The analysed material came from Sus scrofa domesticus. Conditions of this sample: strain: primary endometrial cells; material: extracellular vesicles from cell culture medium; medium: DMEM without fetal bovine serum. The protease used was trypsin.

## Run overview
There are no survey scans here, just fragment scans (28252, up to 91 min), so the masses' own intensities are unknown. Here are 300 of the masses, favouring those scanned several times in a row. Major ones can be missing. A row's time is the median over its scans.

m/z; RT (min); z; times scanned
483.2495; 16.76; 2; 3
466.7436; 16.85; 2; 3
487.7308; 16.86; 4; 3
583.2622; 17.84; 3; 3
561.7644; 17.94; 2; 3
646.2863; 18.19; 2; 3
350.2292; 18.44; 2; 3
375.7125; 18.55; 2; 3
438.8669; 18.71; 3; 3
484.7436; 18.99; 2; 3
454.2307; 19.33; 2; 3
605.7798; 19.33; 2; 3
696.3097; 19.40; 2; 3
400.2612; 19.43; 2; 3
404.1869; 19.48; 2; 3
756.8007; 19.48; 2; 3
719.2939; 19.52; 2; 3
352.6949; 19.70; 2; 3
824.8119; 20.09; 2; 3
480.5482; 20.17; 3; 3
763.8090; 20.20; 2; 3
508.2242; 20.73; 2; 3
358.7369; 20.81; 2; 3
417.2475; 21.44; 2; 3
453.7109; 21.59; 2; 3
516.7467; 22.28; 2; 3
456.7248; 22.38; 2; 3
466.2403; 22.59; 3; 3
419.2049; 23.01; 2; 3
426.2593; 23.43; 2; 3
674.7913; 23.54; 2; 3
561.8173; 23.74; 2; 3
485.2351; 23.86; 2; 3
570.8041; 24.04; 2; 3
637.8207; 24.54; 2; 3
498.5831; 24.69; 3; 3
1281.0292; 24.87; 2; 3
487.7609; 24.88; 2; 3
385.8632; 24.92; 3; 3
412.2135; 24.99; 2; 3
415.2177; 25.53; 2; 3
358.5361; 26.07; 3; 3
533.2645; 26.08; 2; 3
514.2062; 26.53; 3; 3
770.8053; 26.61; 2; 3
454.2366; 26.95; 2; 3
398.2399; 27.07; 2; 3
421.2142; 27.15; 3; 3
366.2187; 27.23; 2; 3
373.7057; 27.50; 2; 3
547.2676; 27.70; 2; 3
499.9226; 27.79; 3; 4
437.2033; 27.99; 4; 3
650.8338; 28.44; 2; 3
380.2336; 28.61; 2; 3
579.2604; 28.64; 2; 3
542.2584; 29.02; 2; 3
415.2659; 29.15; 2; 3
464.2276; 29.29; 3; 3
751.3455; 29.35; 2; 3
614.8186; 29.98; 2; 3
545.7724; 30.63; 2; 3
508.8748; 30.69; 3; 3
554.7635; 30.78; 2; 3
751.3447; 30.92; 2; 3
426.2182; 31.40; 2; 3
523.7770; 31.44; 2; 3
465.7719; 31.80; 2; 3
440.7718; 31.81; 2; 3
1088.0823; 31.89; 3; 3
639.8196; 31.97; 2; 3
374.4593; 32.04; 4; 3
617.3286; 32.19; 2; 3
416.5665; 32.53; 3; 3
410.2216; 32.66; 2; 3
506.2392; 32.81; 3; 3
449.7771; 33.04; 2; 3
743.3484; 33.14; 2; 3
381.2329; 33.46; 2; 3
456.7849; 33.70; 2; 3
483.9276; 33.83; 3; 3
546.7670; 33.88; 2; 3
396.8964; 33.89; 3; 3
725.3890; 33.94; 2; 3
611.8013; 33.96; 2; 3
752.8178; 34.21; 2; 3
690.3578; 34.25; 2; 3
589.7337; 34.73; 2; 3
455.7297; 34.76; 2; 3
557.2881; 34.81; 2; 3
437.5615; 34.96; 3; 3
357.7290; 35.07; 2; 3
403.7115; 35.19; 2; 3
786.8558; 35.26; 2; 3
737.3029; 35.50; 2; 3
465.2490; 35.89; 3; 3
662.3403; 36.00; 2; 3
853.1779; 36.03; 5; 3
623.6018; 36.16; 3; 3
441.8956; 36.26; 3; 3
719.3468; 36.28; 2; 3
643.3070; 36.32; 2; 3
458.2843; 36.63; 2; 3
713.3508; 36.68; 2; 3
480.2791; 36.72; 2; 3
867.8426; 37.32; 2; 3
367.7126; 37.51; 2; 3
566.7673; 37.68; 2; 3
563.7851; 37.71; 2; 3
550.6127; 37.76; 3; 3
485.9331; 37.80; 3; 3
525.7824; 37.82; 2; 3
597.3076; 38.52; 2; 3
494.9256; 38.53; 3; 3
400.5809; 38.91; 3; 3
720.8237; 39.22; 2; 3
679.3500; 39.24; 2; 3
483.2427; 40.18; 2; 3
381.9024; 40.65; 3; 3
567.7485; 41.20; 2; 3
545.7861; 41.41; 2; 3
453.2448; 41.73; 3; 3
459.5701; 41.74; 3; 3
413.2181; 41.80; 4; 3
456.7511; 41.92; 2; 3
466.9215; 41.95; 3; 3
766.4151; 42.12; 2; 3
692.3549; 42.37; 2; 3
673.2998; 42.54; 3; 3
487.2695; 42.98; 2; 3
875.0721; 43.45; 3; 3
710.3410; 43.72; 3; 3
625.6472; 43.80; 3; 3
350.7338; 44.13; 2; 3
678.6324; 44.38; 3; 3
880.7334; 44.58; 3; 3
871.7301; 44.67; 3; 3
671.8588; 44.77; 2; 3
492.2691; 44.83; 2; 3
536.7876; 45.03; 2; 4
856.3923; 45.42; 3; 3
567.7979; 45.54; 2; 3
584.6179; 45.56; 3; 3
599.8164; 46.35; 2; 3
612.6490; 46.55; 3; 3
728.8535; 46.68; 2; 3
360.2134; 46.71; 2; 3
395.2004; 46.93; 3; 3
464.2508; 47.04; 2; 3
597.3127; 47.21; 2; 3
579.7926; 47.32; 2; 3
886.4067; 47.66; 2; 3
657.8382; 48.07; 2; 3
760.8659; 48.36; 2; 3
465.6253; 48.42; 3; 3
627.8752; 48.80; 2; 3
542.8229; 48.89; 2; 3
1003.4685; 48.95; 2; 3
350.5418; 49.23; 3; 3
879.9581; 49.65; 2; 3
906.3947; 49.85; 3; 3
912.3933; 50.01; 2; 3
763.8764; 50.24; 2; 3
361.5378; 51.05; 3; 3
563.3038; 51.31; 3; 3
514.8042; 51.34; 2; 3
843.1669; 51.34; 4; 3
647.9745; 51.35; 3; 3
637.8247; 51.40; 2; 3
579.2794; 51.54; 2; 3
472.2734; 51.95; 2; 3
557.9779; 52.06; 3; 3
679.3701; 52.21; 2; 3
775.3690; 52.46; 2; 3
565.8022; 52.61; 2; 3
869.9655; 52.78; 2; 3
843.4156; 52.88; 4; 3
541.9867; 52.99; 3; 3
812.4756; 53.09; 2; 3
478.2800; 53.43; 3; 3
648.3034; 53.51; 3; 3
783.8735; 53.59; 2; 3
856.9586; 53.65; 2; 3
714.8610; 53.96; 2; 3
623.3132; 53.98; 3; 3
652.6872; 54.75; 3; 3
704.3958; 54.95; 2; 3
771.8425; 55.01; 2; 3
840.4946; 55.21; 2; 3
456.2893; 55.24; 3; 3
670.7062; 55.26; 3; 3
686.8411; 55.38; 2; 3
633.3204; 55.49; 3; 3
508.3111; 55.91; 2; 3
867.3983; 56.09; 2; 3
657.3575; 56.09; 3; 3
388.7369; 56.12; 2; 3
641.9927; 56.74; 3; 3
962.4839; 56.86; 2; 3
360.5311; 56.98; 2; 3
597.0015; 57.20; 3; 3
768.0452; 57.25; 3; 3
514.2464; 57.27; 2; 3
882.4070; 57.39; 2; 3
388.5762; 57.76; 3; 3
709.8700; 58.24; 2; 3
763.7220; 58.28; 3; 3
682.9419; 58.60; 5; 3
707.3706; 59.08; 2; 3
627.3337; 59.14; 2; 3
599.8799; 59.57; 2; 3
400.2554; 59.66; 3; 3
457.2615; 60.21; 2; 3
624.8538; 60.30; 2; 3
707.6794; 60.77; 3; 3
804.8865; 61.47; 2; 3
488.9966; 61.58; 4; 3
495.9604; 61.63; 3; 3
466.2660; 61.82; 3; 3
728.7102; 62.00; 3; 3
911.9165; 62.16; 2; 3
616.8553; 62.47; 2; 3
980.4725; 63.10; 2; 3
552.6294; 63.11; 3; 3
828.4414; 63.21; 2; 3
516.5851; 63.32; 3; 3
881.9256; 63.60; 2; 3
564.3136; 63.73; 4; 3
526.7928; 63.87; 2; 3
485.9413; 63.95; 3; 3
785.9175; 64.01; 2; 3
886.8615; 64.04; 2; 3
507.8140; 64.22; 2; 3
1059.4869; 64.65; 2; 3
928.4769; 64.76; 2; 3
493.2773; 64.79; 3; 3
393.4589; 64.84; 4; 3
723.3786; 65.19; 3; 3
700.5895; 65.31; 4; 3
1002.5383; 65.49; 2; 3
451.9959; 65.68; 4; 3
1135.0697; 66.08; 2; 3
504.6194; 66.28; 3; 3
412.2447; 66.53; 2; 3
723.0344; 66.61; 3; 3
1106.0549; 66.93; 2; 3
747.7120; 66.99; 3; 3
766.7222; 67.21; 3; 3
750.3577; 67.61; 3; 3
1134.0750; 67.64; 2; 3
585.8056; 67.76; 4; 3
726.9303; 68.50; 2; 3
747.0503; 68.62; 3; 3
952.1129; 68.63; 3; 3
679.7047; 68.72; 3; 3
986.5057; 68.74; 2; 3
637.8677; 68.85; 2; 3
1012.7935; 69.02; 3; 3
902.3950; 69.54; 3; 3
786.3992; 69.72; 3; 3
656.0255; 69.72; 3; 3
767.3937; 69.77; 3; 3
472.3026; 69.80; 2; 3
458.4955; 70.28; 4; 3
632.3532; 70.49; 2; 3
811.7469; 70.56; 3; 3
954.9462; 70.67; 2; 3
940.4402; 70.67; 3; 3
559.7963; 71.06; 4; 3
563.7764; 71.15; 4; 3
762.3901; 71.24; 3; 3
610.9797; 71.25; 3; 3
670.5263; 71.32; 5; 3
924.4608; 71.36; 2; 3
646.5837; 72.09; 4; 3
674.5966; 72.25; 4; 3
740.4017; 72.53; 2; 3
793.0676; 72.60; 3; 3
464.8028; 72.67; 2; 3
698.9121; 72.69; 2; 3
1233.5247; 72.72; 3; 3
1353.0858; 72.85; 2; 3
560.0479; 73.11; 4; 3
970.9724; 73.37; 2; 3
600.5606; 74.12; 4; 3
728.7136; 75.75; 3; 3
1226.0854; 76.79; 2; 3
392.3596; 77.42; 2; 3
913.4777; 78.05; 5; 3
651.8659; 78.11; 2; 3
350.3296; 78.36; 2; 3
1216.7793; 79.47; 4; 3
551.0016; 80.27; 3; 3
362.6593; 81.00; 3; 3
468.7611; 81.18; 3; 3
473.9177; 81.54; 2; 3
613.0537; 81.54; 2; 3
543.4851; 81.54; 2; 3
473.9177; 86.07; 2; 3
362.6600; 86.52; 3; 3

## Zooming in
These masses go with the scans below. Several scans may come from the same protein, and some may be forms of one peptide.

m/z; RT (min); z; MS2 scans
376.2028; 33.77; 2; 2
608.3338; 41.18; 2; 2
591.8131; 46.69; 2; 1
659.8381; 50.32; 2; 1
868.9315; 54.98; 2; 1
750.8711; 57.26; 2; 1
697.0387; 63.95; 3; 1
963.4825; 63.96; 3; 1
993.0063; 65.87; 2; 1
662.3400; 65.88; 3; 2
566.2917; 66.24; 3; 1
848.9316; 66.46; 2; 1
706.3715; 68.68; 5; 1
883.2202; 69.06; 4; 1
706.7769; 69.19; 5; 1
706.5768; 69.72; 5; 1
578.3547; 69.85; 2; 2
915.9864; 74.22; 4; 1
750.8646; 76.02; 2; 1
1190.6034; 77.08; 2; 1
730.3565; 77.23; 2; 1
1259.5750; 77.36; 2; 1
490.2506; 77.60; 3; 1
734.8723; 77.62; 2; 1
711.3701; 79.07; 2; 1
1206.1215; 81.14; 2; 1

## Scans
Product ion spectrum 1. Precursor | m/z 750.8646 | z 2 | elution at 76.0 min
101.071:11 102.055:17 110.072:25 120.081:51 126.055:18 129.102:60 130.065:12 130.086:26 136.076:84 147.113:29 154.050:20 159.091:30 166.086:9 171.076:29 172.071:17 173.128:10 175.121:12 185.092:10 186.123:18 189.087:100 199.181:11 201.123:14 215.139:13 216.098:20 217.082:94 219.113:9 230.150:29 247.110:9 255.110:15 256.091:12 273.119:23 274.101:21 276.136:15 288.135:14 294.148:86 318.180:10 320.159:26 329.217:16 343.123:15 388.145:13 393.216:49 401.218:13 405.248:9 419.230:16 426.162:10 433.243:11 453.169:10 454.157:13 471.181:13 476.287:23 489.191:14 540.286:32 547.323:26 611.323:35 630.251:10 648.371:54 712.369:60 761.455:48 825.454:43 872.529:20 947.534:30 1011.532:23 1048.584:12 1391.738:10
Fragment ions: 147.11 (y(1) +K) | 294.15 (y(2) +M[Oxidation]) | 393.22 (y(3) +V) | 540.29 (y(4) +F) | 611.32 (y(5) +A) | 712.37 (y(6) +T) | 825.45 (y(7) +L) | 1011.53 (y(8) +W) | 217.08 (b(2) +SE) | 274.10 (b(3) +G) | 388.15 (b(4) +N) | 489.19 (b(5) +T) | 129.10 (y(1)-H2O) | 130.09 (y(1)-NH3) | 230.15 (y(2)-CH4SO) | 276.14 (y(2)-H2O) | 329.22 (y(3)-CH4SO) | 476.29 (y(4)-CH4SO) | 547.32 (y(5)-CH4SO) | 648.37 (y(6)-CH4SO) | 761.46 (y(7)-CH4SO) | 947.53 (y(8)-CH4SO) | 1048.58 (y(9)-CH4SO) | 256.09 (b(3)-H2O) | 471.18 (b(5)-H2O) | 189.09 (a(2)) | 172.07 (int GN) | 215.14 (int LT) | 216.10 (int NT) | 219.11 (int AF) | 247.11 (int VM[Oxidation]) | 255.11 (int GNT-H2O) | 273.12 (int GNT) | 288.14 (int TW) | 318.18 (int AFV) | 320.16 (int TAF) | 401.22 (int TWL) | 419.23 (int TAFV) | 433.24 (int LTAF) | 102.06 (immonium E) | 120.08 (immonium F) | 159.09 (immonium W)
Candidates, best first:
  SEGNTWLTAFVM[Oxidation]K as its M+1 isotope (firm)

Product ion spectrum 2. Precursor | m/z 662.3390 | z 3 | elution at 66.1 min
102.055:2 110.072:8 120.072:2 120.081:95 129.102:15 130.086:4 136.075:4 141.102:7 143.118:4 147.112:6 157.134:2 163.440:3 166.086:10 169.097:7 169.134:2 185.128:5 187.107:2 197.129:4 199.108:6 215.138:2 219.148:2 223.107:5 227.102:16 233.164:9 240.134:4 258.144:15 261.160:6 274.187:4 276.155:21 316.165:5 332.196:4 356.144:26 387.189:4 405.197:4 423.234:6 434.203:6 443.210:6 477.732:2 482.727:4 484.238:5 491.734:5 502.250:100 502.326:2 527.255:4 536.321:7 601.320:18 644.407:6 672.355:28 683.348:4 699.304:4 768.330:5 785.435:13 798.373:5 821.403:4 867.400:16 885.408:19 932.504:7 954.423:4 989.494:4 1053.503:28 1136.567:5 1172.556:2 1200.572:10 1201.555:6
Fragment ions: 147.11 (y(1) +K) | 276.16 (y(2) +E) | 405.20 (y(3) +E) | 502.25 (y(4) +P) | 601.32 (y(5) +V) | 672.36 (y(6) +A) | 785.44 (y(7) +L) | 932.50 (y(8) +F) | 187.11 (b(2) +VS) | 423.23 (b(4) +VH) | 536.32 (b(5) +L) | 683.35 (b(6) +M[Oxidation]) | 798.37 (b(7) +D) | 885.41 (b(8) +S) | 443.21 (b(8)²⁺) | 491.73 (b(9)²⁺ +P) | 1053.50 (b(10) +A) | 527.26 (b(10)²⁺) | 1200.57 (b(11) +F) | 129.10 (y(1)-H2O) | 130.09 (y(1)-NH3) | 258.14 (y(2)-H2O) | 387.19 (y(3)-H2O) | 484.24 (y(4)-H2O) | 169.10 (b(2)-H2O) | 867.40 (b(8)-H2O) | 434.20 (b(8)-H2O²⁺) | 482.73 (b(9)-H2O²⁺) | 1136.57 (b(11)-CH4SO) | 157.13 (int LA-CO) | 169.13 (int VP-CO) | 185.13 (int LA) | 197.13 (int VP) | 199.11 (int PE-CO) | 227.10 (int PE) | 233.16 (int FL-CO) | 261.16 (int FL) | 316.17 (int PAF) | 332.20 (int AFL) | 356.14 (int PEE) | 102.06 (immonium E) | 110.07 (immonium H) | 120.08 (immonium F)
Candidates, best first:
  VSVHLM[Oxidation]DSPAFLAVPEEK (firm)

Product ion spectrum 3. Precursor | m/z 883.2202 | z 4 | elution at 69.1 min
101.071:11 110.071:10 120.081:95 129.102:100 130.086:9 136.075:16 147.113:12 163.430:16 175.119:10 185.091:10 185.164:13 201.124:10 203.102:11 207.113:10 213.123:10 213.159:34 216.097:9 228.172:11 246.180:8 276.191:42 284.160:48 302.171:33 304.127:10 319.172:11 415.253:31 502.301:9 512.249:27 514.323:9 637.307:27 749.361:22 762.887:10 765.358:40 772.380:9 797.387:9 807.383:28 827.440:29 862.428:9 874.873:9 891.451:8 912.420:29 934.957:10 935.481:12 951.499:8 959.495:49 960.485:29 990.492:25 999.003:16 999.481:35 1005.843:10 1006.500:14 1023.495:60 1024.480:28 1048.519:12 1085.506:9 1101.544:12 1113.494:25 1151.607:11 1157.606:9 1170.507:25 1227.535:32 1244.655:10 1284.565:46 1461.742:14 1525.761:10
Fragment ions: 175.12 (y(1) +R) | 797.39 (y(6)) | 1023.50 (y(8) +PE) | 512.25 (y(8)²⁺) | 1151.61 (y(9) +K) | 762.89 (y(12)²⁺ +PIY) | 999.00 (y(16)²⁺) | 1157.61 (y(19)²⁺ +AFV) | 203.10 (b(2) +TT) | 302.17 (b(3) +V) | 415.25 (b(4) +L) | 514.32 (b(5) +V) | 959.50 (y(8)-CH4SO) | 990.49 (y(16)-NH3²⁺) | 185.09 (b(2)-H2O) | 284.16 (b(3)-H2O) | 1244.66 (b(22)-NH3²⁺) | 502.30 (int KPIY) | 101.07 (immonium Q) | 120.08 (immonium F) | 136.08 (immonium Y)
Candidates, best first:
  TTVLVKNEESLAFVQTDKPIYKPEQTVM[Oxidation]FR as its M+2 isotope (good)

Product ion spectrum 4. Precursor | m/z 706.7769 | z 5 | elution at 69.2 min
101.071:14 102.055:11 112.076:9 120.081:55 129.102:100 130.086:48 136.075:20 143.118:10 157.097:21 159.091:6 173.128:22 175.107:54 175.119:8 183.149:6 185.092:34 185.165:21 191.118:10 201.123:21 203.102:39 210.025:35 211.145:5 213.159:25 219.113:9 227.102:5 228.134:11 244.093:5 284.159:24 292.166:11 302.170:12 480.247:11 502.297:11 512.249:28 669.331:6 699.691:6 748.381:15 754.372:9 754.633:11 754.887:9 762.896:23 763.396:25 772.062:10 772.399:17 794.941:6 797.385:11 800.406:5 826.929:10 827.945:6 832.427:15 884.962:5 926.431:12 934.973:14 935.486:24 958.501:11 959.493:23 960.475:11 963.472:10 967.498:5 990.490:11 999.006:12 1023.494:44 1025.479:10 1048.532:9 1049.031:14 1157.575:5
Fragment ions: 175.12 (y(1) +R) | 669.33 (y(5)) | 797.39 (y(6) +Q) | 926.43 (y(7) +E) | 1023.49 (y(8) +P) | 512.25 (y(8)²⁺) | 762.90 (y(12)²⁺) | 826.93 (y(13)²⁺ +K) | 934.97 (y(15)²⁺ +TD) | 999.01 (y(16)²⁺ +Q) | 1048.53 (y(17)²⁺ +V) | 748.38 (y(18)³⁺ +F) | 1157.58 (y(19)²⁺ +A) | 772.06 (y(19)³⁺) | 203.10 (b(2) +TT) | 302.17 (b(3) +V) | 959.49 (y(8)-CH4SO) | 480.25 (y(8)-CH4SO²⁺) | 754.37 (y(12)-NH3²⁺) | 794.94 (y(13)-CH4SO²⁺) | 990.49 (y(16)-NH3²⁺) | 185.09 (b(2)-H2O) | 284.16 (b(3)-H2O) | 175.11 (a(2)) | 173.13 (int TV-CO) | 183.15 (int PI-CO) | 185.17 (int VL-CO) | 191.12 (int AF-CO) | 201.12 (int TV) | 211.15 (int PI) | 213.16 (int VL) | 219.11 (int AF) | 227.10 (int PE) | 228.13 (int VQ) | 244.09 (int NE) | 292.17 (int YK) | 502.30 (int KPIY) | 101.07 (immonium Q) | 102.06 (immonium E) | 120.08 (immonium F) | 136.08 (immonium Y) | 763.40 (y(12)²⁺+i) | 772.40 (y(19)³⁺+i) | 1049.03 (y(17)²⁺+i)
Candidates, best first:
  TTVLVKNEESLAFVQTDKPIYKPEQTVM[Oxidation]FR as its M+2 isotope (good)
  TTVLVKN[Deamidated]EESLAFVQTDKPIYKPEQTVM[Oxidation]FR as its M+1 isotope (speculative)

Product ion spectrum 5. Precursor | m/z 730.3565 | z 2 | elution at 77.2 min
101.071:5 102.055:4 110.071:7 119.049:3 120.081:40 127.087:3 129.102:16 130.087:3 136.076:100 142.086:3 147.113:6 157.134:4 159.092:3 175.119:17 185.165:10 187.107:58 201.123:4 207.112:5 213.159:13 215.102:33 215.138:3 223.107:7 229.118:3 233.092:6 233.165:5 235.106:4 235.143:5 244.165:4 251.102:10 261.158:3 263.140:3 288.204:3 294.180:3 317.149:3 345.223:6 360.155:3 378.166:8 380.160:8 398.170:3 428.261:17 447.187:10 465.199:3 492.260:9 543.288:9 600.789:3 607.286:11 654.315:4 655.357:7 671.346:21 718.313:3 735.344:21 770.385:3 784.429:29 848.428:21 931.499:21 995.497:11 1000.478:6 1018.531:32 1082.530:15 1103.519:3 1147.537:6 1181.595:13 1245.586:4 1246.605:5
Fragment ions: 175.12 (y(1) +R) | 288.20 (y(2) +L) | 345.22 (y(3) +G) | 492.26 (y(4) +M[Oxidation]) | 607.29 (y(5) +D) | 735.34 (y(6) +Q) | 848.43 (y(7) +L) | 995.50 (y(8) +F) | 1082.53 (y(9) +S) | 1245.59 (y(10) +Y) | 215.10 (b(2) +DV) | 378.17 (b(3) +Y) | 465.20 (b(4) +S) | 428.26 (y(4)-CH4SO) | 543.29 (y(5)-CH4SO) | 671.35 (y(6)-CH4SO) | 718.31 (y(6)-NH3) | 784.43 (y(7)-CH4SO) | 931.50 (y(8)-CH4SO) | 1018.53 (y(9)-CH4SO) | 1181.60 (y(10)-CH4SO) | 360.16 (b(3)-H2O) | 447.19 (b(4)-H2O) | 187.11 (a(2)) | 207.11 (int SF-CO) | 223.11 (int YS-CO) | 233.09 (int YS-H2O) | 233.17 (int FL-CO) | 235.11 (int SF) | 235.14 (int VY-CO) | 251.10 (int YS) | 261.16 (int FL) | 263.14 (int VY) | 380.16 (int YSF-H2O) | 398.17 (int YSF) | 101.07 (immonium Q) | 120.08 (immonium F) | 136.08 (immonium Y)
Candidates, best first:
  DVYSFLQDM[Oxidation]GLR (good)

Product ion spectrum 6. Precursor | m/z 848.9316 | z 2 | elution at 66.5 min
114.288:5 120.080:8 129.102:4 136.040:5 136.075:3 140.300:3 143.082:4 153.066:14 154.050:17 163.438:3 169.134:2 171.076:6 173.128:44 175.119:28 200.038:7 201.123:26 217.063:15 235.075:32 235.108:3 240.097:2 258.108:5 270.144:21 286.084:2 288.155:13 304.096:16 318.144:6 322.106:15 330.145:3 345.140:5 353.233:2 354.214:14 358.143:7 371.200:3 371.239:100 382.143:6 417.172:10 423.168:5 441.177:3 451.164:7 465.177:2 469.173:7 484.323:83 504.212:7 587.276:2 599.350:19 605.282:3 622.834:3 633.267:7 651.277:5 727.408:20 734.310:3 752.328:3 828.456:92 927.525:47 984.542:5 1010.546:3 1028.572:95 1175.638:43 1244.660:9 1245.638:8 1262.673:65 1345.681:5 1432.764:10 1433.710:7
Fragment ions: 175.12 (y(1) +R) | 371.24 (y(3) +PV) | 484.32 (y(4) +I) | 599.35 (y(5) +D) | 727.41 (y(6) +Q) | 828.46 (y(7) +T) | 927.53 (y(8) +V) | 1028.57 (y(9) +T) | 1175.64 (y(10) +F) | 1262.67 (y(11) +S) | 201.12 (b(2) +SL) | 288.16 (b(3) +S) | 354.21 (y(3)-NH3) | 1244.66 (y(11)-H2O) | 1245.64 (y(11)-NH3) | 622.83 (y(11)-H2O²⁺) | 270.14 (b(3)-H2O) | 504.21 (b(5)-H2O) | 651.28 (b(6)-H2O) | 752.33 (b(7)-H2O) | 173.13 (a(2)) | 217.06 (int SM[Oxidation]-H2O) | 235.08 (int SM[Oxidation]) | 235.11 (int SF) | 304.10 (int SM[Oxidation]S-H2O) | 322.11 (int SM[Oxidation]S) | 345.14 (int TQD) | 382.14 (int M[Oxidation]SF) | 469.17 (int SM[Oxidation]SF) | 120.08 (immonium F)
Candidates, best first:
  SLSM[Oxidation]SFTVTQDIPVR (firm)

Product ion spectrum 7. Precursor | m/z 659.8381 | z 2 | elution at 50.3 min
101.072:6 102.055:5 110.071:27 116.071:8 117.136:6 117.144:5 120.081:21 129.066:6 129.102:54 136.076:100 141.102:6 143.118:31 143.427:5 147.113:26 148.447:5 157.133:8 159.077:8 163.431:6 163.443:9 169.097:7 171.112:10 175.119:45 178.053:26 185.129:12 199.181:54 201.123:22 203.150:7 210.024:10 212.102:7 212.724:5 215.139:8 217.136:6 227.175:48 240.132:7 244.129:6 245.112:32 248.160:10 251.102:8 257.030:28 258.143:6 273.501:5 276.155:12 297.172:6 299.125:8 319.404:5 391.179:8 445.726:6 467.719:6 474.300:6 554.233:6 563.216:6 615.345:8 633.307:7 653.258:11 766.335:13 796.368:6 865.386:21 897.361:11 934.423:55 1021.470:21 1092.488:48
Fragment ions: 175.12 (y(1) +R) | 653.26 (y(5)) | 766.34 (y(6) +L) | 934.42 (y(8) +PA) | 467.72 (y(8)²⁺) | 1021.47 (y(9) +S) | 1092.49 (y(10) +A) | 227.18 (b(2) +LL) | 199.18 (a(2)) | 102.06 (immonium E)
Candidates, best first:
  LLASPALAEM[Dioxidation]DR (good)

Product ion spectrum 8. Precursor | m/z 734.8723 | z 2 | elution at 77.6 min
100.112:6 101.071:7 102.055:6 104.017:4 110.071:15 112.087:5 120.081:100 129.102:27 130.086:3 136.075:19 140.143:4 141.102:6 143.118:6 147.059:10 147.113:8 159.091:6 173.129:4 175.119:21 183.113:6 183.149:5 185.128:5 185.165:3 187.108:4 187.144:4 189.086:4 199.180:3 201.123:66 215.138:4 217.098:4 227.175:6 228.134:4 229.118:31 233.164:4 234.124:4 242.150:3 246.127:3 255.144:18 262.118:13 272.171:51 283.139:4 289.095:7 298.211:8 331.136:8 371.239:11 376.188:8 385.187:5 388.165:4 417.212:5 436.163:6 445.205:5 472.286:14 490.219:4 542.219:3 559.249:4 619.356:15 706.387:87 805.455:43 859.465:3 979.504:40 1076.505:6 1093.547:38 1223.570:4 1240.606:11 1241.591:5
Fragment ions: 175.12 (y(1) +R) | 272.17 (y(2) +P) | 371.24 (y(3) +V) | 472.29 (y(4) +T) | 619.36 (y(5) +F) | 706.39 (y(6) +S) | 805.46 (y(7) +V) | 979.50 (y(8) +C[+71.0371]) | 1093.55 (y(9) +N) | 1240.61 (y(10) +F) | 229.12 (b(2) +DL) | 376.19 (b(3) +F) | 255.14 (y(2)-NH3) | 201.12 (a(2)) | 187.11 (int VS) | 234.12 (int FN-CO) | 262.12 (int FN) | 289.10 (int NC[+71.0371]) | 388.17 (int NC[+71.0371]V) | 436.16 (int FNC[+71.0371]) | 112.09 (immonium R-NH3) | 120.08 (immonium F)
Candidates, best first:
  DLFNC[+71.0371]VSFTVPR (good)

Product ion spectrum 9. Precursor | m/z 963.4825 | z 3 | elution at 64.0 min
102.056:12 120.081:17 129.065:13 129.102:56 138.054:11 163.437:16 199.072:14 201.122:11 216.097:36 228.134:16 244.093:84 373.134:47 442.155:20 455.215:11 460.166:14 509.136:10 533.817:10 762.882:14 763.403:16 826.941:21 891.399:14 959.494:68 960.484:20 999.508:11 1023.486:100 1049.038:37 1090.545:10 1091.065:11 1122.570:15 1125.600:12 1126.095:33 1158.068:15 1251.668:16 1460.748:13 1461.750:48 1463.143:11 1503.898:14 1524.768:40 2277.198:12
Fragment ions: 1023.49 (y(8)) | 1524.77 (y(12)) | 826.94 (y(13)²⁺ +K) | 999.51 (y(16)²⁺ +Q[Deamidated]TD) | 1049.04 (y(17)²⁺ +V) | 1122.57 (y(18)²⁺ +F) | 1158.07 (y(19)²⁺ +A) | 244.09 (b(2) +NE) | 373.13 (b(3) +E) | 460.17 (b(4) +S) | 455.22 (y(7)-NH3²⁺) | 959.49 (y(8)-CH4SO) | 442.16 (b(4)-H2O) | 216.10 (a(2)) | 201.12 (int SL) | 102.06 (immonium E) | 120.08 (immonium F)
Candidates, best first:
  NEESLAFVQ[Deamidated]TDKPIYKPEQTVM[Oxidation]FR as its M+1 isotope (good)

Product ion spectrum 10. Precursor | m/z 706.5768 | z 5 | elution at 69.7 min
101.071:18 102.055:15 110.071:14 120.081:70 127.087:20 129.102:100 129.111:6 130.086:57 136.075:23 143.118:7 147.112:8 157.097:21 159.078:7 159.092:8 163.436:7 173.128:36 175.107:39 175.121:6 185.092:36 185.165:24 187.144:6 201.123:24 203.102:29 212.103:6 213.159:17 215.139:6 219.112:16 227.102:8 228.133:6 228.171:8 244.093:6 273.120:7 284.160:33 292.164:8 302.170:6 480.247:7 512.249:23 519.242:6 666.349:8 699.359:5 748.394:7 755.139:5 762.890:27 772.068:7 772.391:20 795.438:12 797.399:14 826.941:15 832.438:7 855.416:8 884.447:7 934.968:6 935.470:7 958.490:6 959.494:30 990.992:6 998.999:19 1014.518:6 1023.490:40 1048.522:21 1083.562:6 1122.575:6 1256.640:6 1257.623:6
Fragment ions: 175.12 (y(1) +R) | 797.40 (y(6)) | 1023.49 (y(8) +PE) | 512.25 (y(8)²⁺) | 762.89 (y(12)²⁺) | 826.94 (y(13)²⁺ +K) | 884.45 (y(14)²⁺ +D) | 934.97 (y(15)²⁺ +T) | 999.00 (y(16)²⁺ +Q) | 666.35 (y(16)³⁺) | 699.36 (y(17)³⁺ +V) | 748.39 (y(18)³⁺ +F) | 772.07 (y(19)³⁺ +A) | 203.10 (b(2) +TT) | 302.17 (b(3) +V) | 959.49 (y(8)-CH4SO) | 480.25 (y(8)-CH4SO²⁺) | 185.09 (b(2)-H2O) | 284.16 (b(3)-H2O) | 1083.56 (b(10)-H2O) | 175.11 (a(2)) | 173.13 (int TV-CO) | 185.17 (int VL-CO) | 201.12 (int TV) | 213.16 (int VL) | 219.11 (int AF) | 227.10 (int PE) | 228.13 (int VQ) | 228.17 (int VK) | 244.09 (int NE) | 292.16 (int YK) | 101.07 (immonium Q) | 102.06 (immonium E) | 120.08 (immonium F) | 136.08 (immonium Y) | 935.47 (y(15)²⁺+i)
Candidates, best first:
  TTVLVKNEESLAFVQTDKPIYKPEQTVM[Oxidation]FR as its M+1 isotope (good)

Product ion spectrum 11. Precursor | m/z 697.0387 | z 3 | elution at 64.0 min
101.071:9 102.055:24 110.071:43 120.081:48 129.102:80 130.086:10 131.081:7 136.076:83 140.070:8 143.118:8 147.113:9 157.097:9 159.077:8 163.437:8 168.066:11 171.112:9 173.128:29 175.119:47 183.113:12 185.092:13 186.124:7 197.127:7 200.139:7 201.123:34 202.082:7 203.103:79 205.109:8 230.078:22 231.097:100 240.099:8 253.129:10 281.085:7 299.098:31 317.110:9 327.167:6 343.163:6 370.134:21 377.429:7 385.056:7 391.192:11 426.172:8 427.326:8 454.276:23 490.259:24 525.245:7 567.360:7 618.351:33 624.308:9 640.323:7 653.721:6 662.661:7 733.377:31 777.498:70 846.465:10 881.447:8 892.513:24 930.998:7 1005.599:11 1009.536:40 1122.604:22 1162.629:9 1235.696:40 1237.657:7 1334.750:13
Fragment ions: 175.12 (y(1) +R) | 391.19 (y(3) +TD) | 490.26 (y(4) +V) | 618.35 (y(5) +K) | 733.38 (y(6) +D) | 846.47 (y(7) +L) | 1009.54 (y(8) +Y) | 1122.60 (y(9) +I) | 1235.70 (y(10) +L) | 1334.75 (y(11) +V) | 231.10 (b(2) +TE) | 203.10 (a(2)) | 173.13 (int VT-CO) | 183.11 (int VT-H2O) | 201.12 (int VT) | 202.08 (int SN) | 426.17 (int SSNH) | 102.06 (immonium E) | 110.07 (immonium H) | 136.08 (immonium Y)
Candidates, best first:
  TEVSSNHVLIYLDKVTDR (firm)

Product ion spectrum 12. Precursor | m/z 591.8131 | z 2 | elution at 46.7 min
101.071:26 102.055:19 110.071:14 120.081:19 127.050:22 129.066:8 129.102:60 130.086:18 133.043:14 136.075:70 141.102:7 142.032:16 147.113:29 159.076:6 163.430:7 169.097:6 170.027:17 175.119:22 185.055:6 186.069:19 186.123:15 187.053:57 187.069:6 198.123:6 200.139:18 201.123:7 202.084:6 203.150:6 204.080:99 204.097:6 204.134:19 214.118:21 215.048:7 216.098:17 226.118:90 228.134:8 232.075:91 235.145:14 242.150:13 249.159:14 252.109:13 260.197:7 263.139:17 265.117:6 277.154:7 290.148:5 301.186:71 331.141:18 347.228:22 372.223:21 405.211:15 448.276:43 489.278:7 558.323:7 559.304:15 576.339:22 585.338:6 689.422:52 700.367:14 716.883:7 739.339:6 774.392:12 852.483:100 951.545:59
Fragment ions: 147.11 (y(1) +K) | 260.20 (y(2) +L) | 347.23 (y(3) +S) | 448.28 (y(4) +T) | 576.34 (y(5) +Q) | 689.42 (y(6) +L) | 852.48 (y(7) +Y) | 951.55 (y(8) +V) | 232.08 (b(2) +GC[+71.0371]) | 331.14 (b(3) +V) | 129.10 (y(1)-H2O) | 130.09 (y(1)-NH3) | 558.32 (y(5)-H2O) | 559.30 (y(5)-NH3) | 204.08 (a(2)) | 201.12 (int SL) | 235.15 (int VY-CO) | 242.15 (int LQ) | 249.16 (int YL-CO) | 263.14 (int VY) | 277.15 (int YL) | 405.21 (int YLQ) | 101.07 (immonium Q) | 136.08 (immonium Y)
Candidates, best first:
  GC[+71.0371]VYLQTSLK (good)

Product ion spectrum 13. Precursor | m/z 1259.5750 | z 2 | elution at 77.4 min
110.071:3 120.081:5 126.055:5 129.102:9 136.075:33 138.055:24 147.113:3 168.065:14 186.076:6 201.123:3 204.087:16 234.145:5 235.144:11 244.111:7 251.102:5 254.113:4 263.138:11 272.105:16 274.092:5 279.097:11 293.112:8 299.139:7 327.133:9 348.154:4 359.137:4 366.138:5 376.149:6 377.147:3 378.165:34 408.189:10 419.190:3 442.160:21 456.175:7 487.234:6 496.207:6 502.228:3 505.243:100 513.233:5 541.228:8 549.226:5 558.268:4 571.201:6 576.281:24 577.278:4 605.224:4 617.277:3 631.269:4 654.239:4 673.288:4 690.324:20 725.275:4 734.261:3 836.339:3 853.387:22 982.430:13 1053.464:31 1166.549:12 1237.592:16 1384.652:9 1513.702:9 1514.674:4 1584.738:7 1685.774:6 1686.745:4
Fragment ions: 147.11 (y(1) +K) | 234.15 (y(2) +S) | 408.19 (y(3) +C[+71.0371]) | 505.24 (y(4) +P) | 576.28 (y(5) +A) | 690.32 (y(6) +N) | 853.39 (y(7) +Y) | 982.43 (y(8) +E) | 1053.46 (y(9) +A) | 1166.55 (y(10) +I) | 1237.59 (y(11) +A) | 1384.65 (y(12) +F) | 1513.70 (y(13) +E) | 1584.74 (y(14) +A) | 1685.77 (y(15) +T) | 263.14 (b(2) +VY) | 378.17 (b(3) +D) | 541.23 (b(4) +Y) | 129.10 (y(1)-H2O) | 487.23 (y(4)-H2O) | 558.27 (y(5)-H2O) | 235.14 (a(2)) | 513.23 (a(4)) | 244.11 (int PC[+71.0371]-CO) | 251.10 (int YD-CO) | 272.11 (int PC[+71.0371]) | 279.10 (int YD) | 293.11 (int YE) | 299.14 (int YY-CO) | 327.13 (int YY) | 348.15 (int AEF) | 359.14 (int PC[+71.0371]S) | 419.19 (int AEFA) | 442.16 (int YDY) | 456.18 (int YYE) | 571.20 (int DYYE) | 605.22 (int YDYY) | 120.08 (immonium F) | 136.08 (immonium Y)
Candidates, best first:
  VYDYYETAEFAIAEYNAPC[+71.0371]SK (good)

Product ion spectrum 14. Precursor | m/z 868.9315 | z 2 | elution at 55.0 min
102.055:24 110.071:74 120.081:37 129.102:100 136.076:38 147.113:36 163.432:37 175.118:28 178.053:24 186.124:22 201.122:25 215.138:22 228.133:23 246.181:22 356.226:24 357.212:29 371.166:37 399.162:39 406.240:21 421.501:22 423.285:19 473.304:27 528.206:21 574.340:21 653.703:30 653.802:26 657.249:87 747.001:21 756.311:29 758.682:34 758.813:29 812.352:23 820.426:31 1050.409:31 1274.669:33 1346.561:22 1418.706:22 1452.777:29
Fragment ions: 147.11 (y(1) +K) | 246.18 (y(2) +V) | 473.30 (y(4) +VQ) | 399.16 (b(4)) | 528.21 (b(5) +E) | 657.25 (b(6) +E) | 756.31 (b(7) +V) | 1050.41 (b(9) +M[Oxidation]F) | 129.10 (y(1)-H2O) | 356.23 (y(3)-H2O) | 357.21 (y(3)-NH3) | 371.17 (a(4)) | 102.06 (immonium E) | 110.07 (immonium H) | 120.08 (immonium F)
Candidates, best first:
  SSSHEEVM[Oxidation]FLTVQVK (firm)

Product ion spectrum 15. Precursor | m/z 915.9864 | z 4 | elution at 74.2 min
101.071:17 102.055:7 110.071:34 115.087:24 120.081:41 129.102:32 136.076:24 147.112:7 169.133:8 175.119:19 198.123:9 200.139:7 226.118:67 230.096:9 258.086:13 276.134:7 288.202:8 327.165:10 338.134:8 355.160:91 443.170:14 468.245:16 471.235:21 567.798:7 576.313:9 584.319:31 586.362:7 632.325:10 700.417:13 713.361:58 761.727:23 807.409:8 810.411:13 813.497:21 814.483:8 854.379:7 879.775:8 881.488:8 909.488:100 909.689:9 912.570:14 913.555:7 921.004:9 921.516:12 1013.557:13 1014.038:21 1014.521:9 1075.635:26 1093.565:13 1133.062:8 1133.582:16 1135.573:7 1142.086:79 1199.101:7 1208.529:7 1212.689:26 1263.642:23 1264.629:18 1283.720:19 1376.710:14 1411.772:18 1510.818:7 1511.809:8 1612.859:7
Fragment ions: 175.12 (y(1) +R) | 288.20 (y(2) +L) | 1093.57 (y(19)²⁺) | 1142.09 (y(20)²⁺ +P) | 761.73 (y(20)³⁺) | 471.24 (b(4)) | 584.32 (b(5) +L) | 713.36 (b(6) +E) | 810.41 (b(7) +P) | 909.49 (b(8) +V) | 567.80 (b(10)²⁺ +PQ) | 1263.64 (b(11) +E) | 632.33 (b(11)²⁺) | 1376.71 (b(12) +L) | 1133.06 (y(20)-H2O²⁺) | 1133.58 (y(20)-NH3²⁺) | 881.49 (a(8)) | 198.12 (int PQ-CO) | 226.12 (int PQ) | 355.16 (int PQE) | 468.25 (int PQEL) | 101.07 (immonium Q) | 102.06 (immonium E) | 110.07 (immonium H) | 120.08 (immonium F) | 136.08 (immonium Y)
Candidates, best first:
  SFVHLEPVPQELPC[+71.0371]GQTQTVQAHYVLNGQVLR as its M+2 isotope (good)

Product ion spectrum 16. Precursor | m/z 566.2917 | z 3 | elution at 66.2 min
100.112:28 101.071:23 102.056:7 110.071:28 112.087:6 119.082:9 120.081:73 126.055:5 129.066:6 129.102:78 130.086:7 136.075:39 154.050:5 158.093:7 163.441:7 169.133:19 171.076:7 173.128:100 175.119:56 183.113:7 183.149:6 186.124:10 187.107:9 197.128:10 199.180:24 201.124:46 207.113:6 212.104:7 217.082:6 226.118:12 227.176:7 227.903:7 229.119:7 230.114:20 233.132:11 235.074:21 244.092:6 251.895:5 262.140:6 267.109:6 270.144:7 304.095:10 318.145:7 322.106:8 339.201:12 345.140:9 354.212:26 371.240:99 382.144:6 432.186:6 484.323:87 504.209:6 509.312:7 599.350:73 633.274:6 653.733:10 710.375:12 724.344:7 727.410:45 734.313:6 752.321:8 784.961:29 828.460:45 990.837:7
Same neutral mass as scan 6, in a different charge state and at about the same time. Recurring here: scan 6's b(2), y(1), y(3), y(4), y(5), y(6) and y(7).
Fragment ions: 175.12 (y(1) +R) | 371.24 (y(3) +PV) | 186.12 (y(3)²⁺) | 484.32 (y(4) +I) | 599.35 (y(5) +D) | 727.41 (y(6) +Q) | 828.46 (y(7) +T) | 201.12 (b(2) +SL) | 158.09 (y(1)-NH3) | 354.21 (y(3)-NH3) | 183.11 (b(2)-H2O) | 270.14 (b(3)-H2O) | 504.21 (b(5)-H2O) | 752.32 (b(7)-H2O) | 173.13 (a(2)) | 169.13 (int PV-CO) | 197.13 (int PV) | 212.10 (int TQ-H2O) | 229.12 (int DI) | 230.11 (int TQ) | 235.07 (int SM[Oxidation]) | 244.09 (int QD) | 304.10 (int SM[Oxidation]S-H2O) | 322.11 (int SM[Oxidation]S) | 345.14 (int TQD) | 382.14 (int M[Oxidation]SF) | 101.07 (immonium Q) | 112.09 (immonium R-NH3) | 120.08 (immonium F)
Candidates, best first:
  SLSM[Oxidation]SFTVTQDIPVR (firm)

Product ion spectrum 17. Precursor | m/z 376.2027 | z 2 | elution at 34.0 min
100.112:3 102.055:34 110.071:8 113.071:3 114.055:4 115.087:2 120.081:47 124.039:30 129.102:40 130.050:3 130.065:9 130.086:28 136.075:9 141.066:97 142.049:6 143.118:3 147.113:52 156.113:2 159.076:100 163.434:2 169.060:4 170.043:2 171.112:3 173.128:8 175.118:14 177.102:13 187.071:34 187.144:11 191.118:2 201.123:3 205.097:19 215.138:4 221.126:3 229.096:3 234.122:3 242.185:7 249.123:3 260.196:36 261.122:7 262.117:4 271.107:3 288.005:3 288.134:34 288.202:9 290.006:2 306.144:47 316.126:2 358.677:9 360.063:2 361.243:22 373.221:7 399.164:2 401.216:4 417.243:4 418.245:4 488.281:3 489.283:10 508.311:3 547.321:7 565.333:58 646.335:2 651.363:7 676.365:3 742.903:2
Fragment ions: 147.11 (y(1) +K) | 260.20 (y(2) +L) | 361.24 (y(3) +T) | 508.31 (y(4) +F) | 565.33 (y(5) +G) | 187.07 (b(2) +GE) | 129.10 (y(1)-H2O) | 130.09 (y(1)-NH3) | 242.19 (y(2)-H2O) | 547.32 (y(5)-H2O) | 676.37 (y(6)-H2O) | 169.06 (b(2)-H2O) | 159.08 (a(2)) | 177.10 (int GF-CO) | 187.14 (int TL-CO) | 205.10 (int GF) | 215.14 (int TL) | 221.13 (int FT-CO) | 249.12 (int FT) | 288.13 (int GFT-H2O) | 306.14 (int GFT) | 102.06 (immonium E) | 120.08 (immonium F)
Candidates, best first:
  GEGFTLK (firm)

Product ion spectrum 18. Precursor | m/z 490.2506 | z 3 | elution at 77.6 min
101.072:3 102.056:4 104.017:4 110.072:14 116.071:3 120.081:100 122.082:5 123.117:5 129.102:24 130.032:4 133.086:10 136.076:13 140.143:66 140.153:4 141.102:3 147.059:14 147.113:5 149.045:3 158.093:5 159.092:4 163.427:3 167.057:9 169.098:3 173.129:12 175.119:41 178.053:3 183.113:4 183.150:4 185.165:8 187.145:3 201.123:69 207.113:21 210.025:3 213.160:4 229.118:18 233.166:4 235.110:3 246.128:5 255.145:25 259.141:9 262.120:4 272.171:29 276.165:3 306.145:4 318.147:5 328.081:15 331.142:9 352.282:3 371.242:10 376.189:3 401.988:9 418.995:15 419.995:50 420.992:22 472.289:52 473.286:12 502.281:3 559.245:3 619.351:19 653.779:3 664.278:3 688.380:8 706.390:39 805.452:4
Same neutral mass as scan 8, at another charge and at about the same time. Shared peaks include that scan's b(3), y(1), y(2), y(3), y(4), y(5), y(6) and y(7).
Fragment ions: 175.12 (y(1) +R) | 272.17 (y(2) +P) | 371.24 (y(3) +V) | 472.29 (y(4) +T) | 619.35 (y(5) +F) | 706.39 (y(6) +S) | 805.45 (y(7) +V) | 229.12 (b(2) +DL) | 376.19 (b(3) +F) | 664.28 (b(5) +NC[+71.0371]) | 158.09 (y(1)-NH3) | 255.15 (y(2)-NH3) | 688.38 (y(6)-H2O) | 201.12 (a(2)) | 207.11 (int SF-CO) | 235.11 (int SF) | 262.12 (int FN) | 120.08 (immonium F)
Candidates, best first:
  DLFNC[+71.0371]VSFTVPR (good)

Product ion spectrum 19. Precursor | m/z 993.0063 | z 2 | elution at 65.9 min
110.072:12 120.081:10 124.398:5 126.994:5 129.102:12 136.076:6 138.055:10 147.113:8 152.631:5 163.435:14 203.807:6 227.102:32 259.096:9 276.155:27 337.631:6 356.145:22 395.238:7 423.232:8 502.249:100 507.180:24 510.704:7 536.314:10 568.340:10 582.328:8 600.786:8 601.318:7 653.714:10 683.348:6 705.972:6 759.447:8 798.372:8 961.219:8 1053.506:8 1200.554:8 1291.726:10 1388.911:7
Same neutral mass as scan 2, in a different charge state and at about the same time. Shared peaks include scan 2's b(6), b(7), b(10), b(11), y(1), y(2), y(4) and y(5).
Fragment ions: 147.11 (y(1) +K) | 276.16 (y(2) +E) | 502.25 (y(4) +PE) | 601.32 (y(5) +V) | 423.23 (b(4)) | 536.31 (b(5) +L) | 683.35 (b(6) +M[Oxidation]) | 798.37 (b(7) +D) | 1053.51 (b(10) +SPA) | 1200.55 (b(11) +F) | 600.79 (b(11)²⁺) | 129.10 (y(1)-H2O) | 395.24 (a(4)) | 227.10 (int PE) | 356.15 (int PEE) | 110.07 (immonium H) | 120.08 (immonium F)
Candidates, best first:
  VSVHLM[Oxidation]DSPAFLAVPEEK (firm)

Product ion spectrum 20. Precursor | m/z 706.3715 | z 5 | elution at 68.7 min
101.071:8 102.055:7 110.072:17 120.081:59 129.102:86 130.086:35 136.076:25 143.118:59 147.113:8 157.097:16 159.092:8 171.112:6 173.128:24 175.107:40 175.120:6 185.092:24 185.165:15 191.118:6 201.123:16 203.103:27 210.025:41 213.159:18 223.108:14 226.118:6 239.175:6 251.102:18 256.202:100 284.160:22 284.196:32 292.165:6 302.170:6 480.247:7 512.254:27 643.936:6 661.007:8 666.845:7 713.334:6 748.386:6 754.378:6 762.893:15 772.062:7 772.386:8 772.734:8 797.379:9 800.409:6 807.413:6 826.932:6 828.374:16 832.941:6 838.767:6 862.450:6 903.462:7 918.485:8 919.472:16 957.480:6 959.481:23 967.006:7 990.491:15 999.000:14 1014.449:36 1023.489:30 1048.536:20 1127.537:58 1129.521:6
Fragment ions: 175.12 (y(1) +R) | 1023.49 (y(8)) | 512.25 (y(8)²⁺) | 762.89 (y(12)²⁺) | 826.93 (y(13)²⁺ +K) | 999.00 (y(16)²⁺ +QTD) | 1048.54 (y(17)²⁺ +V) | 748.39 (y(18)³⁺ +F) | 772.06 (y(19)³⁺ +A) | 838.77 (y(21)³⁺ +SL) | 203.10 (b(2) +TT) | 302.17 (b(3) +V) | 480.25 (y(8)-CH4SO²⁺) | 754.38 (y(12)-NH3²⁺) | 967.01 (y(16)-CH4SO²⁺) | 990.49 (y(16)-NH3²⁺) | 185.09 (b(2)-H2O) | 284.16 (b(3)-H2O) | 175.11 (a(2)) | 101.07 (immonium Q) | 102.06 (immonium E) | 120.08 (immonium F) | 136.08 (immonium Y)
Candidates, best first:
  TTVLVKNEESLAFVQTDKPIYKPEQTVM[Oxidation]FR (tentative)

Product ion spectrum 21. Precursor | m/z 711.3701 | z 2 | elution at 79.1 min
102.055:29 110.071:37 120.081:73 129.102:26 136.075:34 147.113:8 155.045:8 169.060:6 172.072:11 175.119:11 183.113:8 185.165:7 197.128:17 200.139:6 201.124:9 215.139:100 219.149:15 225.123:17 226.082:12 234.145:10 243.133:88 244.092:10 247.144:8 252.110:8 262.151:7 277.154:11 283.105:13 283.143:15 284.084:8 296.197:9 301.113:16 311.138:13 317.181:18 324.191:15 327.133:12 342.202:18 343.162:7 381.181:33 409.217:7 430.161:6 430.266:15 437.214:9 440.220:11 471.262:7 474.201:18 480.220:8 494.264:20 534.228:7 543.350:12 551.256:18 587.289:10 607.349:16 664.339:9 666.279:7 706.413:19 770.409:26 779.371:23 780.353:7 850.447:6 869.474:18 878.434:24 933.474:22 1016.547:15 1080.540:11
Fragment ions: 147.11 (y(1) +K) | 234.15 (y(2) +S) | 381.18 (y(3) +M[Oxidation]) | 494.26 (y(4) +I) | 607.35 (y(5) +L) | 770.41 (y(6) +Y) | 933.47 (y(7) +Y) | 1080.54 (y(8) +F) | 243.13 (b(2) +EL) | 342.20 (b(3) +V) | 129.10 (y(1)-H2O) | 317.18 (y(3)-CH4SO) | 430.27 (y(4)-CH4SO) | 543.35 (y(5)-CH4SO) | 706.41 (y(6)-CH4SO) | 869.47 (y(7)-CH4SO) | 1016.55 (y(8)-CH4SO) | 225.12 (b(2)-H2O) | 324.19 (b(3)-H2O) | 471.26 (b(4)-H2O) | 102.06 (a(1)) | 215.14 (a(2)) | 219.15 (int VF-CO) | 247.14 (int VF) | 277.15 (int YL) | 283.14 (int FY-CO) | 311.14 (int FY) | 327.13 (int YY) | 440.22 (int YYL) | 474.20 (int FYY) | 587.29 (int FYYL) | 120.08 (immonium F) | 136.08 (immonium Y)
Candidates, best first:
  ELVFYYLIM[Oxidation]SK (firm)

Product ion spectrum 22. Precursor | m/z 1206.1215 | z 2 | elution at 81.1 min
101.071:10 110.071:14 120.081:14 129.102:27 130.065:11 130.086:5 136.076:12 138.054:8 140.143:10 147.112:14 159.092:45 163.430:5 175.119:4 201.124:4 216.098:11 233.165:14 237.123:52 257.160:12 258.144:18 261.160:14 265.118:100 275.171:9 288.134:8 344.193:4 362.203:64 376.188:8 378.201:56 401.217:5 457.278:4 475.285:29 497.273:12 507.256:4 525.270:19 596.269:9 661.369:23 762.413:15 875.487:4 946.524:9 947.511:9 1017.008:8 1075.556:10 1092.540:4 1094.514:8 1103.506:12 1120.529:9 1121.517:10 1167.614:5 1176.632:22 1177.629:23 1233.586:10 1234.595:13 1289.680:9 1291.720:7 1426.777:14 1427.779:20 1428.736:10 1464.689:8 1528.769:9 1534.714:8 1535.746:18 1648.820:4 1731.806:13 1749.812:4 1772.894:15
Fragment ions: 147.11 (y(1) +K) | 275.17 (y(2) +Q) | 362.20 (y(3) +S) | 475.29 (y(4) +L) | 661.37 (y(5) +W) | 762.41 (y(6) +T) | 1176.63 (y(10)) | 1426.78 (y(12) +HI) | 265.12 (b(2) +TY) | 378.20 (b(3) +I) | 525.27 (b(4) +F) | 1120.53 (b(9)) | 129.10 (y(1)-H2O) | 130.09 (y(1)-NH3) | 257.16 (y(2)-H2O) | 258.14 (y(2)-NH3) | 344.19 (y(3)-H2O) | 457.28 (y(4)-H2O) | 507.26 (b(4)-H2O) | 237.12 (a(2)) | 497.27 (a(4)) | 1092.54 (a(9)) | 201.12 (int LS) | 216.10 (int SQ) | 233.17 (int IF-CO) | 261.16 (int IF) | 288.13 (int TW) | 376.19 (int FID) | 401.22 (int LTW) | 101.07 (immonium Q) | 110.07 (immonium H) | 120.08 (immonium F) | 136.08 (immonium Y) | 159.09 (immonium W) | 1177.63 (y(10)+i) | 1427.78 (y(12)+i)
Candidates, best first:
  TYIFIDETHITEALTWLSQK as its M+2 isotope (firm)

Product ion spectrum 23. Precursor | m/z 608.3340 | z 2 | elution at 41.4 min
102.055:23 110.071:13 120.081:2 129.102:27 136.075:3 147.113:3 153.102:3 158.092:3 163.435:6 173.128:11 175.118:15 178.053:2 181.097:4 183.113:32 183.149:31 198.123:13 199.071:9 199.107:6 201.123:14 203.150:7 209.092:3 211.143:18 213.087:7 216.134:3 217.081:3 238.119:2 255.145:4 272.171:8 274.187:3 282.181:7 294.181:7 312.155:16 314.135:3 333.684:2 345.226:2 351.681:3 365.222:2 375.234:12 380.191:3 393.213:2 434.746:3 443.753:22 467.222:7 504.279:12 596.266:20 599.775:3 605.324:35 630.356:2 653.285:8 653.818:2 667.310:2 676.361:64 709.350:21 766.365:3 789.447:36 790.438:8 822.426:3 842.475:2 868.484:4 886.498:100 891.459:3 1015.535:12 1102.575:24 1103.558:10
Fragment ions: 175.12 (y(1) +R) | 274.19 (y(2) +V) | 375.23 (y(3) +T) | 504.28 (y(4) +E) | 605.32 (y(5) +T) | 676.36 (y(6) +A) | 789.45 (y(7) +L) | 886.50 (y(8) +P) | 443.75 (y(8)²⁺) | 1015.54 (y(9) +E) | 1102.58 (y(10) +S) | 201.12 (b(2) +IS) | 158.09 (y(1)-NH3) | 868.48 (y(8)-H2O) | 434.75 (y(8)-H2O²⁺) | 183.11 (b(2)-H2O) | 312.16 (b(3)-H2O) | 173.13 (a(2)) | 183.15 (int PL-CO) | 199.07 (int SE-H2O) | 211.14 (int PL) | 217.08 (int SE) | 282.18 (int PLA) | 314.14 (int SEP) | 102.06 (immonium E)
Candidates, best first:
  ISEPLATETVR (firm)

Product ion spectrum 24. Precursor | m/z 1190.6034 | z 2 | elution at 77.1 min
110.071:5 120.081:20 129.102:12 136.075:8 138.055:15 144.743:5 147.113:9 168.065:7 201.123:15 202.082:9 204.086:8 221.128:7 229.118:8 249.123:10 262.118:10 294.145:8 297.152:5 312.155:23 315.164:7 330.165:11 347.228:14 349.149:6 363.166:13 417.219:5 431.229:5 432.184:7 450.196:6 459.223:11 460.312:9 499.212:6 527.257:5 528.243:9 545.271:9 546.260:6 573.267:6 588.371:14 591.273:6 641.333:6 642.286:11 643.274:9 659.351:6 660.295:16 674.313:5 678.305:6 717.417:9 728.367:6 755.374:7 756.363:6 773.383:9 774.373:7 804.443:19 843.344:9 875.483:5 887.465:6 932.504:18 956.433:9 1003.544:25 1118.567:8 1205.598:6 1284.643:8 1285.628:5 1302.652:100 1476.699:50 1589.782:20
Fragment ions: 147.11 (y(1) +K) | 347.23 (y(3) +SL) | 460.31 (y(4) +L) | 588.37 (y(5) +Q) | 717.42 (y(6) +E) | 804.44 (y(7) +S) | 875.48 (y(8) +A) | 932.50 (y(9) +G) | 1003.54 (y(10) +A) | 1118.57 (y(11) +D) | 1205.60 (y(12) +S) | 1302.65 (y(13) +P) | 1476.70 (y(14) +C[+71.0371]) | 1589.78 (y(15) +L) | 229.12 (b(2) +EV) | 330.17 (b(3) +T) | 591.27 (b(5) +FN) | 678.31 (b(6) +S) | 129.10 (y(1)-H2O) | 1284.64 (y(13)-H2O) | 1285.63 (y(13)-NH3) | 312.16 (b(3)-H2O) | 459.22 (b(4)-H2O) | 573.27 (b(5)-H2O) | 660.30 (b(6)-H2O) | 773.38 (b(7)-H2O) | 774.37 (b(7)-NH3) | 201.12 (a(2)) | 202.08 (int NS) | 221.13 (int TF-CO) | 249.12 (int TF) | 262.12 (int FN) | 315.16 (int NSL) | 349.15 (int FNS) | 363.17 (int TFN) | 450.20 (int TFNS) | 499.21 (int PSDAGA) | 120.08 (immonium F)
Candidates, best first:
  EVTFNSLLC[+71.0371]PSDAGASEQLSLK (good)

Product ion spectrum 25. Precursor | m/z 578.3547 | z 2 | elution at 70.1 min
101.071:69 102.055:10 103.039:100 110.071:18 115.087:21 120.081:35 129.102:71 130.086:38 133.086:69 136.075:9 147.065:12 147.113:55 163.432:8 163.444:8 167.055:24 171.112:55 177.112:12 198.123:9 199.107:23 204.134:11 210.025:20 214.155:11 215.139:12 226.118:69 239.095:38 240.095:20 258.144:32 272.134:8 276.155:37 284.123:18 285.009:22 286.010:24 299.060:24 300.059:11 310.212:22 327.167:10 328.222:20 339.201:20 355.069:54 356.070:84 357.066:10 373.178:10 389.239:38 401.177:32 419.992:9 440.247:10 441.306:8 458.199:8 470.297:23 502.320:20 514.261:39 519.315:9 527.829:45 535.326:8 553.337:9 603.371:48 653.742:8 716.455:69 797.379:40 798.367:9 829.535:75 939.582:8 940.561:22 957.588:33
Fragment ions: 147.11 (y(1) +K) | 276.16 (y(2) +E) | 389.24 (y(3) +L) | 502.32 (y(4) +I) | 603.37 (y(5) +T) | 716.46 (y(6) +I) | 829.54 (y(7) +I) | 957.59 (y(8) +Q) | 527.83 (y(9)²⁺ +P) | 199.11 (b(2) +TP) | 327.17 (b(3) +Q) | 440.25 (b(4) +I) | 553.34 (b(5) +I) | 129.10 (y(1)-H2O) | 130.09 (y(1)-NH3) | 258.14 (y(2)-H2O) | 939.58 (y(8)-H2O) | 940.56 (y(8)-NH3) | 470.30 (y(8)-H2O²⁺) | 519.32 (y(9)-NH3²⁺) | 535.33 (b(5)-H2O) | 171.11 (a(2)) | 310.21 (int IIT-H2O) | 328.22 (int IIT) | 339.20 (int PQI) | 441.31 (int IITI) | 101.07 (immonium Q) | 102.06 (immonium E)
Candidates, best first:
  TPQIITILEK (firm)

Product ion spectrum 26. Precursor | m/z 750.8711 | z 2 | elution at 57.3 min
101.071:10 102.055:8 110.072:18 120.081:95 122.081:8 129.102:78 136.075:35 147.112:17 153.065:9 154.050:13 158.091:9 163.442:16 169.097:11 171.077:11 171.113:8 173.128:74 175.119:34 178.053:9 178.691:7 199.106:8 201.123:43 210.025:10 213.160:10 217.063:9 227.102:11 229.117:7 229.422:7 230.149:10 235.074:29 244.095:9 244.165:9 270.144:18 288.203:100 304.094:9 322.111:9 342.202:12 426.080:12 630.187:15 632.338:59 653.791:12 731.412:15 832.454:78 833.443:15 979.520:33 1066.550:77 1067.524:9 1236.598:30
Fragment ions: 175.12 (y(1) +R) | 288.20 (y(2) +I) | 632.34 (y(5) +TQD) | 731.41 (y(6) +V) | 832.45 (y(7) +T) | 979.52 (y(8) +F) | 1066.55 (y(9) +S) | 201.12 (b(2) +SL) | 158.09 (y(1)-NH3) | 270.14 (b(3)-H2O) | 173.13 (a(2)) | 217.06 (int SM[Oxidation]-H2O) | 229.12 (int DI) | 235.07 (int SM[Oxidation]) | 244.10 (int QD) | 101.07 (immonium Q) | 120.08 (immonium F)
Candidates, best first:
  SLSM[Oxidation]SFTVTQDIR (firm)

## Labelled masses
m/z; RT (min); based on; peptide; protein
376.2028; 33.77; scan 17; GEGFTLK; Alpha-2-macroglobulin (A0A480SMD8)
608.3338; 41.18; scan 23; ISEPLATETVR; Alpha-2-macroglobulin (A0A480SMD8)
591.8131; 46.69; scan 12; GC[+71.0371]VYLQTSLK; Alpha-2-macroglobulin (A0A480SMD8)
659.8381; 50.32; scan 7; LLASPALAEM[Dioxidation]DR; Alpha-2-macroglobulin (A0A480SMD8)
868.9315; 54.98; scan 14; SSSHEEVM[Oxidation]FLTVQVK; Alpha-2-macroglobulin (A0A480SMD8)
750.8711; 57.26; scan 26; SLSM[Oxidation]SFTVTQDIR; a variant or close relative of Alpha-2-macroglobulin (A0A480SMD8)
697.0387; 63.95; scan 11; TEVSSNHVLIYLDKVTDR; a variant or close relative of Alpha-2-macroglobulin (A0A480SMD8)
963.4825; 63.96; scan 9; NEESLAFVQ[Deamidated]TDKPIYKPEQTVM[Oxidation]FR as its M+1 isotope; Alpha-2-macroglobulin (A0A480SMD8)
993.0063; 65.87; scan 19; VSVHLM[Oxidation]DSPAFLAVPEEK; Alpha-2-macroglobulin (A0A480SMD8)
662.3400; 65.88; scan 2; VSVHLM[Oxidation]DSPAFLAVPEEK; Alpha-2-macroglobulin (A0A480SMD8)
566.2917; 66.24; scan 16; SLSM[Oxidation]SFTVTQDIPVR; Alpha-2-macroglobulin (A0A480SMD8)
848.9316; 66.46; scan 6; SLSM[Oxidation]SFTVTQDIPVR; Alpha-2-macroglobulin (A0A480SMD8)
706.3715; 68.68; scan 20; TTVLVKNEESLAFVQTDKPIYKPEQTVM[Oxidation]FR (only a guess); Alpha-2-macroglobulin (A0A480SMD8), if the peptide is right
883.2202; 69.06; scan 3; TTVLVKNEESLAFVQTDKPIYKPEQTVM[Oxidation]FR as its M+2 isotope; Alpha-2-macroglobulin (A0A480SMD8)
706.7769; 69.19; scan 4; TTVLVKNEESLAFVQTDKPIYKPEQTVM[Oxidation]FR as its M+2 isotope; Alpha-2-macroglobulin (A0A480SMD8)
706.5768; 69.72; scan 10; TTVLVKNEESLAFVQTDKPIYKPEQTVM[Oxidation]FR as its M+1 isotope; Alpha-2-macroglobulin (A0A480SMD8)
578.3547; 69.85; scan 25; TPQIITILEK; Alpha-2-macroglobulin (A0A480SMD8)
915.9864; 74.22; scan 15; SFVHLEPVPQELPC[+71.0371]GQTQTVQAHYVLNGQVLR as its M+2 isotope; Alpha-2-macroglobulin (A0A480SMD8)
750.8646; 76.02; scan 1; SEGNTWLTAFVM[Oxidation]K as its M+1 isotope; Alpha-2-macroglobulin (A0A480SMD8)
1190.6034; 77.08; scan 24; EVTFNSLLC[+71.0371]PSDAGASEQLSLK; Alpha-2-macroglobulin (A0A480SMD8)
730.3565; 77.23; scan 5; DVYSFLQDM[Oxidation]GLR; Alpha-2-macroglobulin (A0A480SMD8)
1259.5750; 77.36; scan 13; VYDYYETAEFAIAEYNAPC[+71.0371]SK; Alpha-2-macroglobulin (A0A480SMD8)
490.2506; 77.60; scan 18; DLFNC[+71.0371]VSFTVPR; Alpha-2-macroglobulin (A0A480SMD8)
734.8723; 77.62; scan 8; DLFNC[+71.0371]VSFTVPR; Alpha-2-macroglobulin (A0A480SMD8)
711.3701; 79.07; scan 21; ELVFYYLIM[Oxidation]SK; Alpha-2-macroglobulin (A0A480SMD8)
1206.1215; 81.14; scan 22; TYIFIDETHITEALTWLSQK as its M+2 isotope; Alpha-2-macroglobulin (A0A480SMD8)

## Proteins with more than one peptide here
- Scans 1, 2, 3, 4, 5, 6, 7, 8, 9, 10, 11, 12, 13, 14, 15, 16, 17, 18, 19, 21, 22, 23, 24, 25 and 26: 20 peptides of Alpha-2-macroglobulin (A0A480SMD8) or of its close relatives. Scan 20 may belong here too.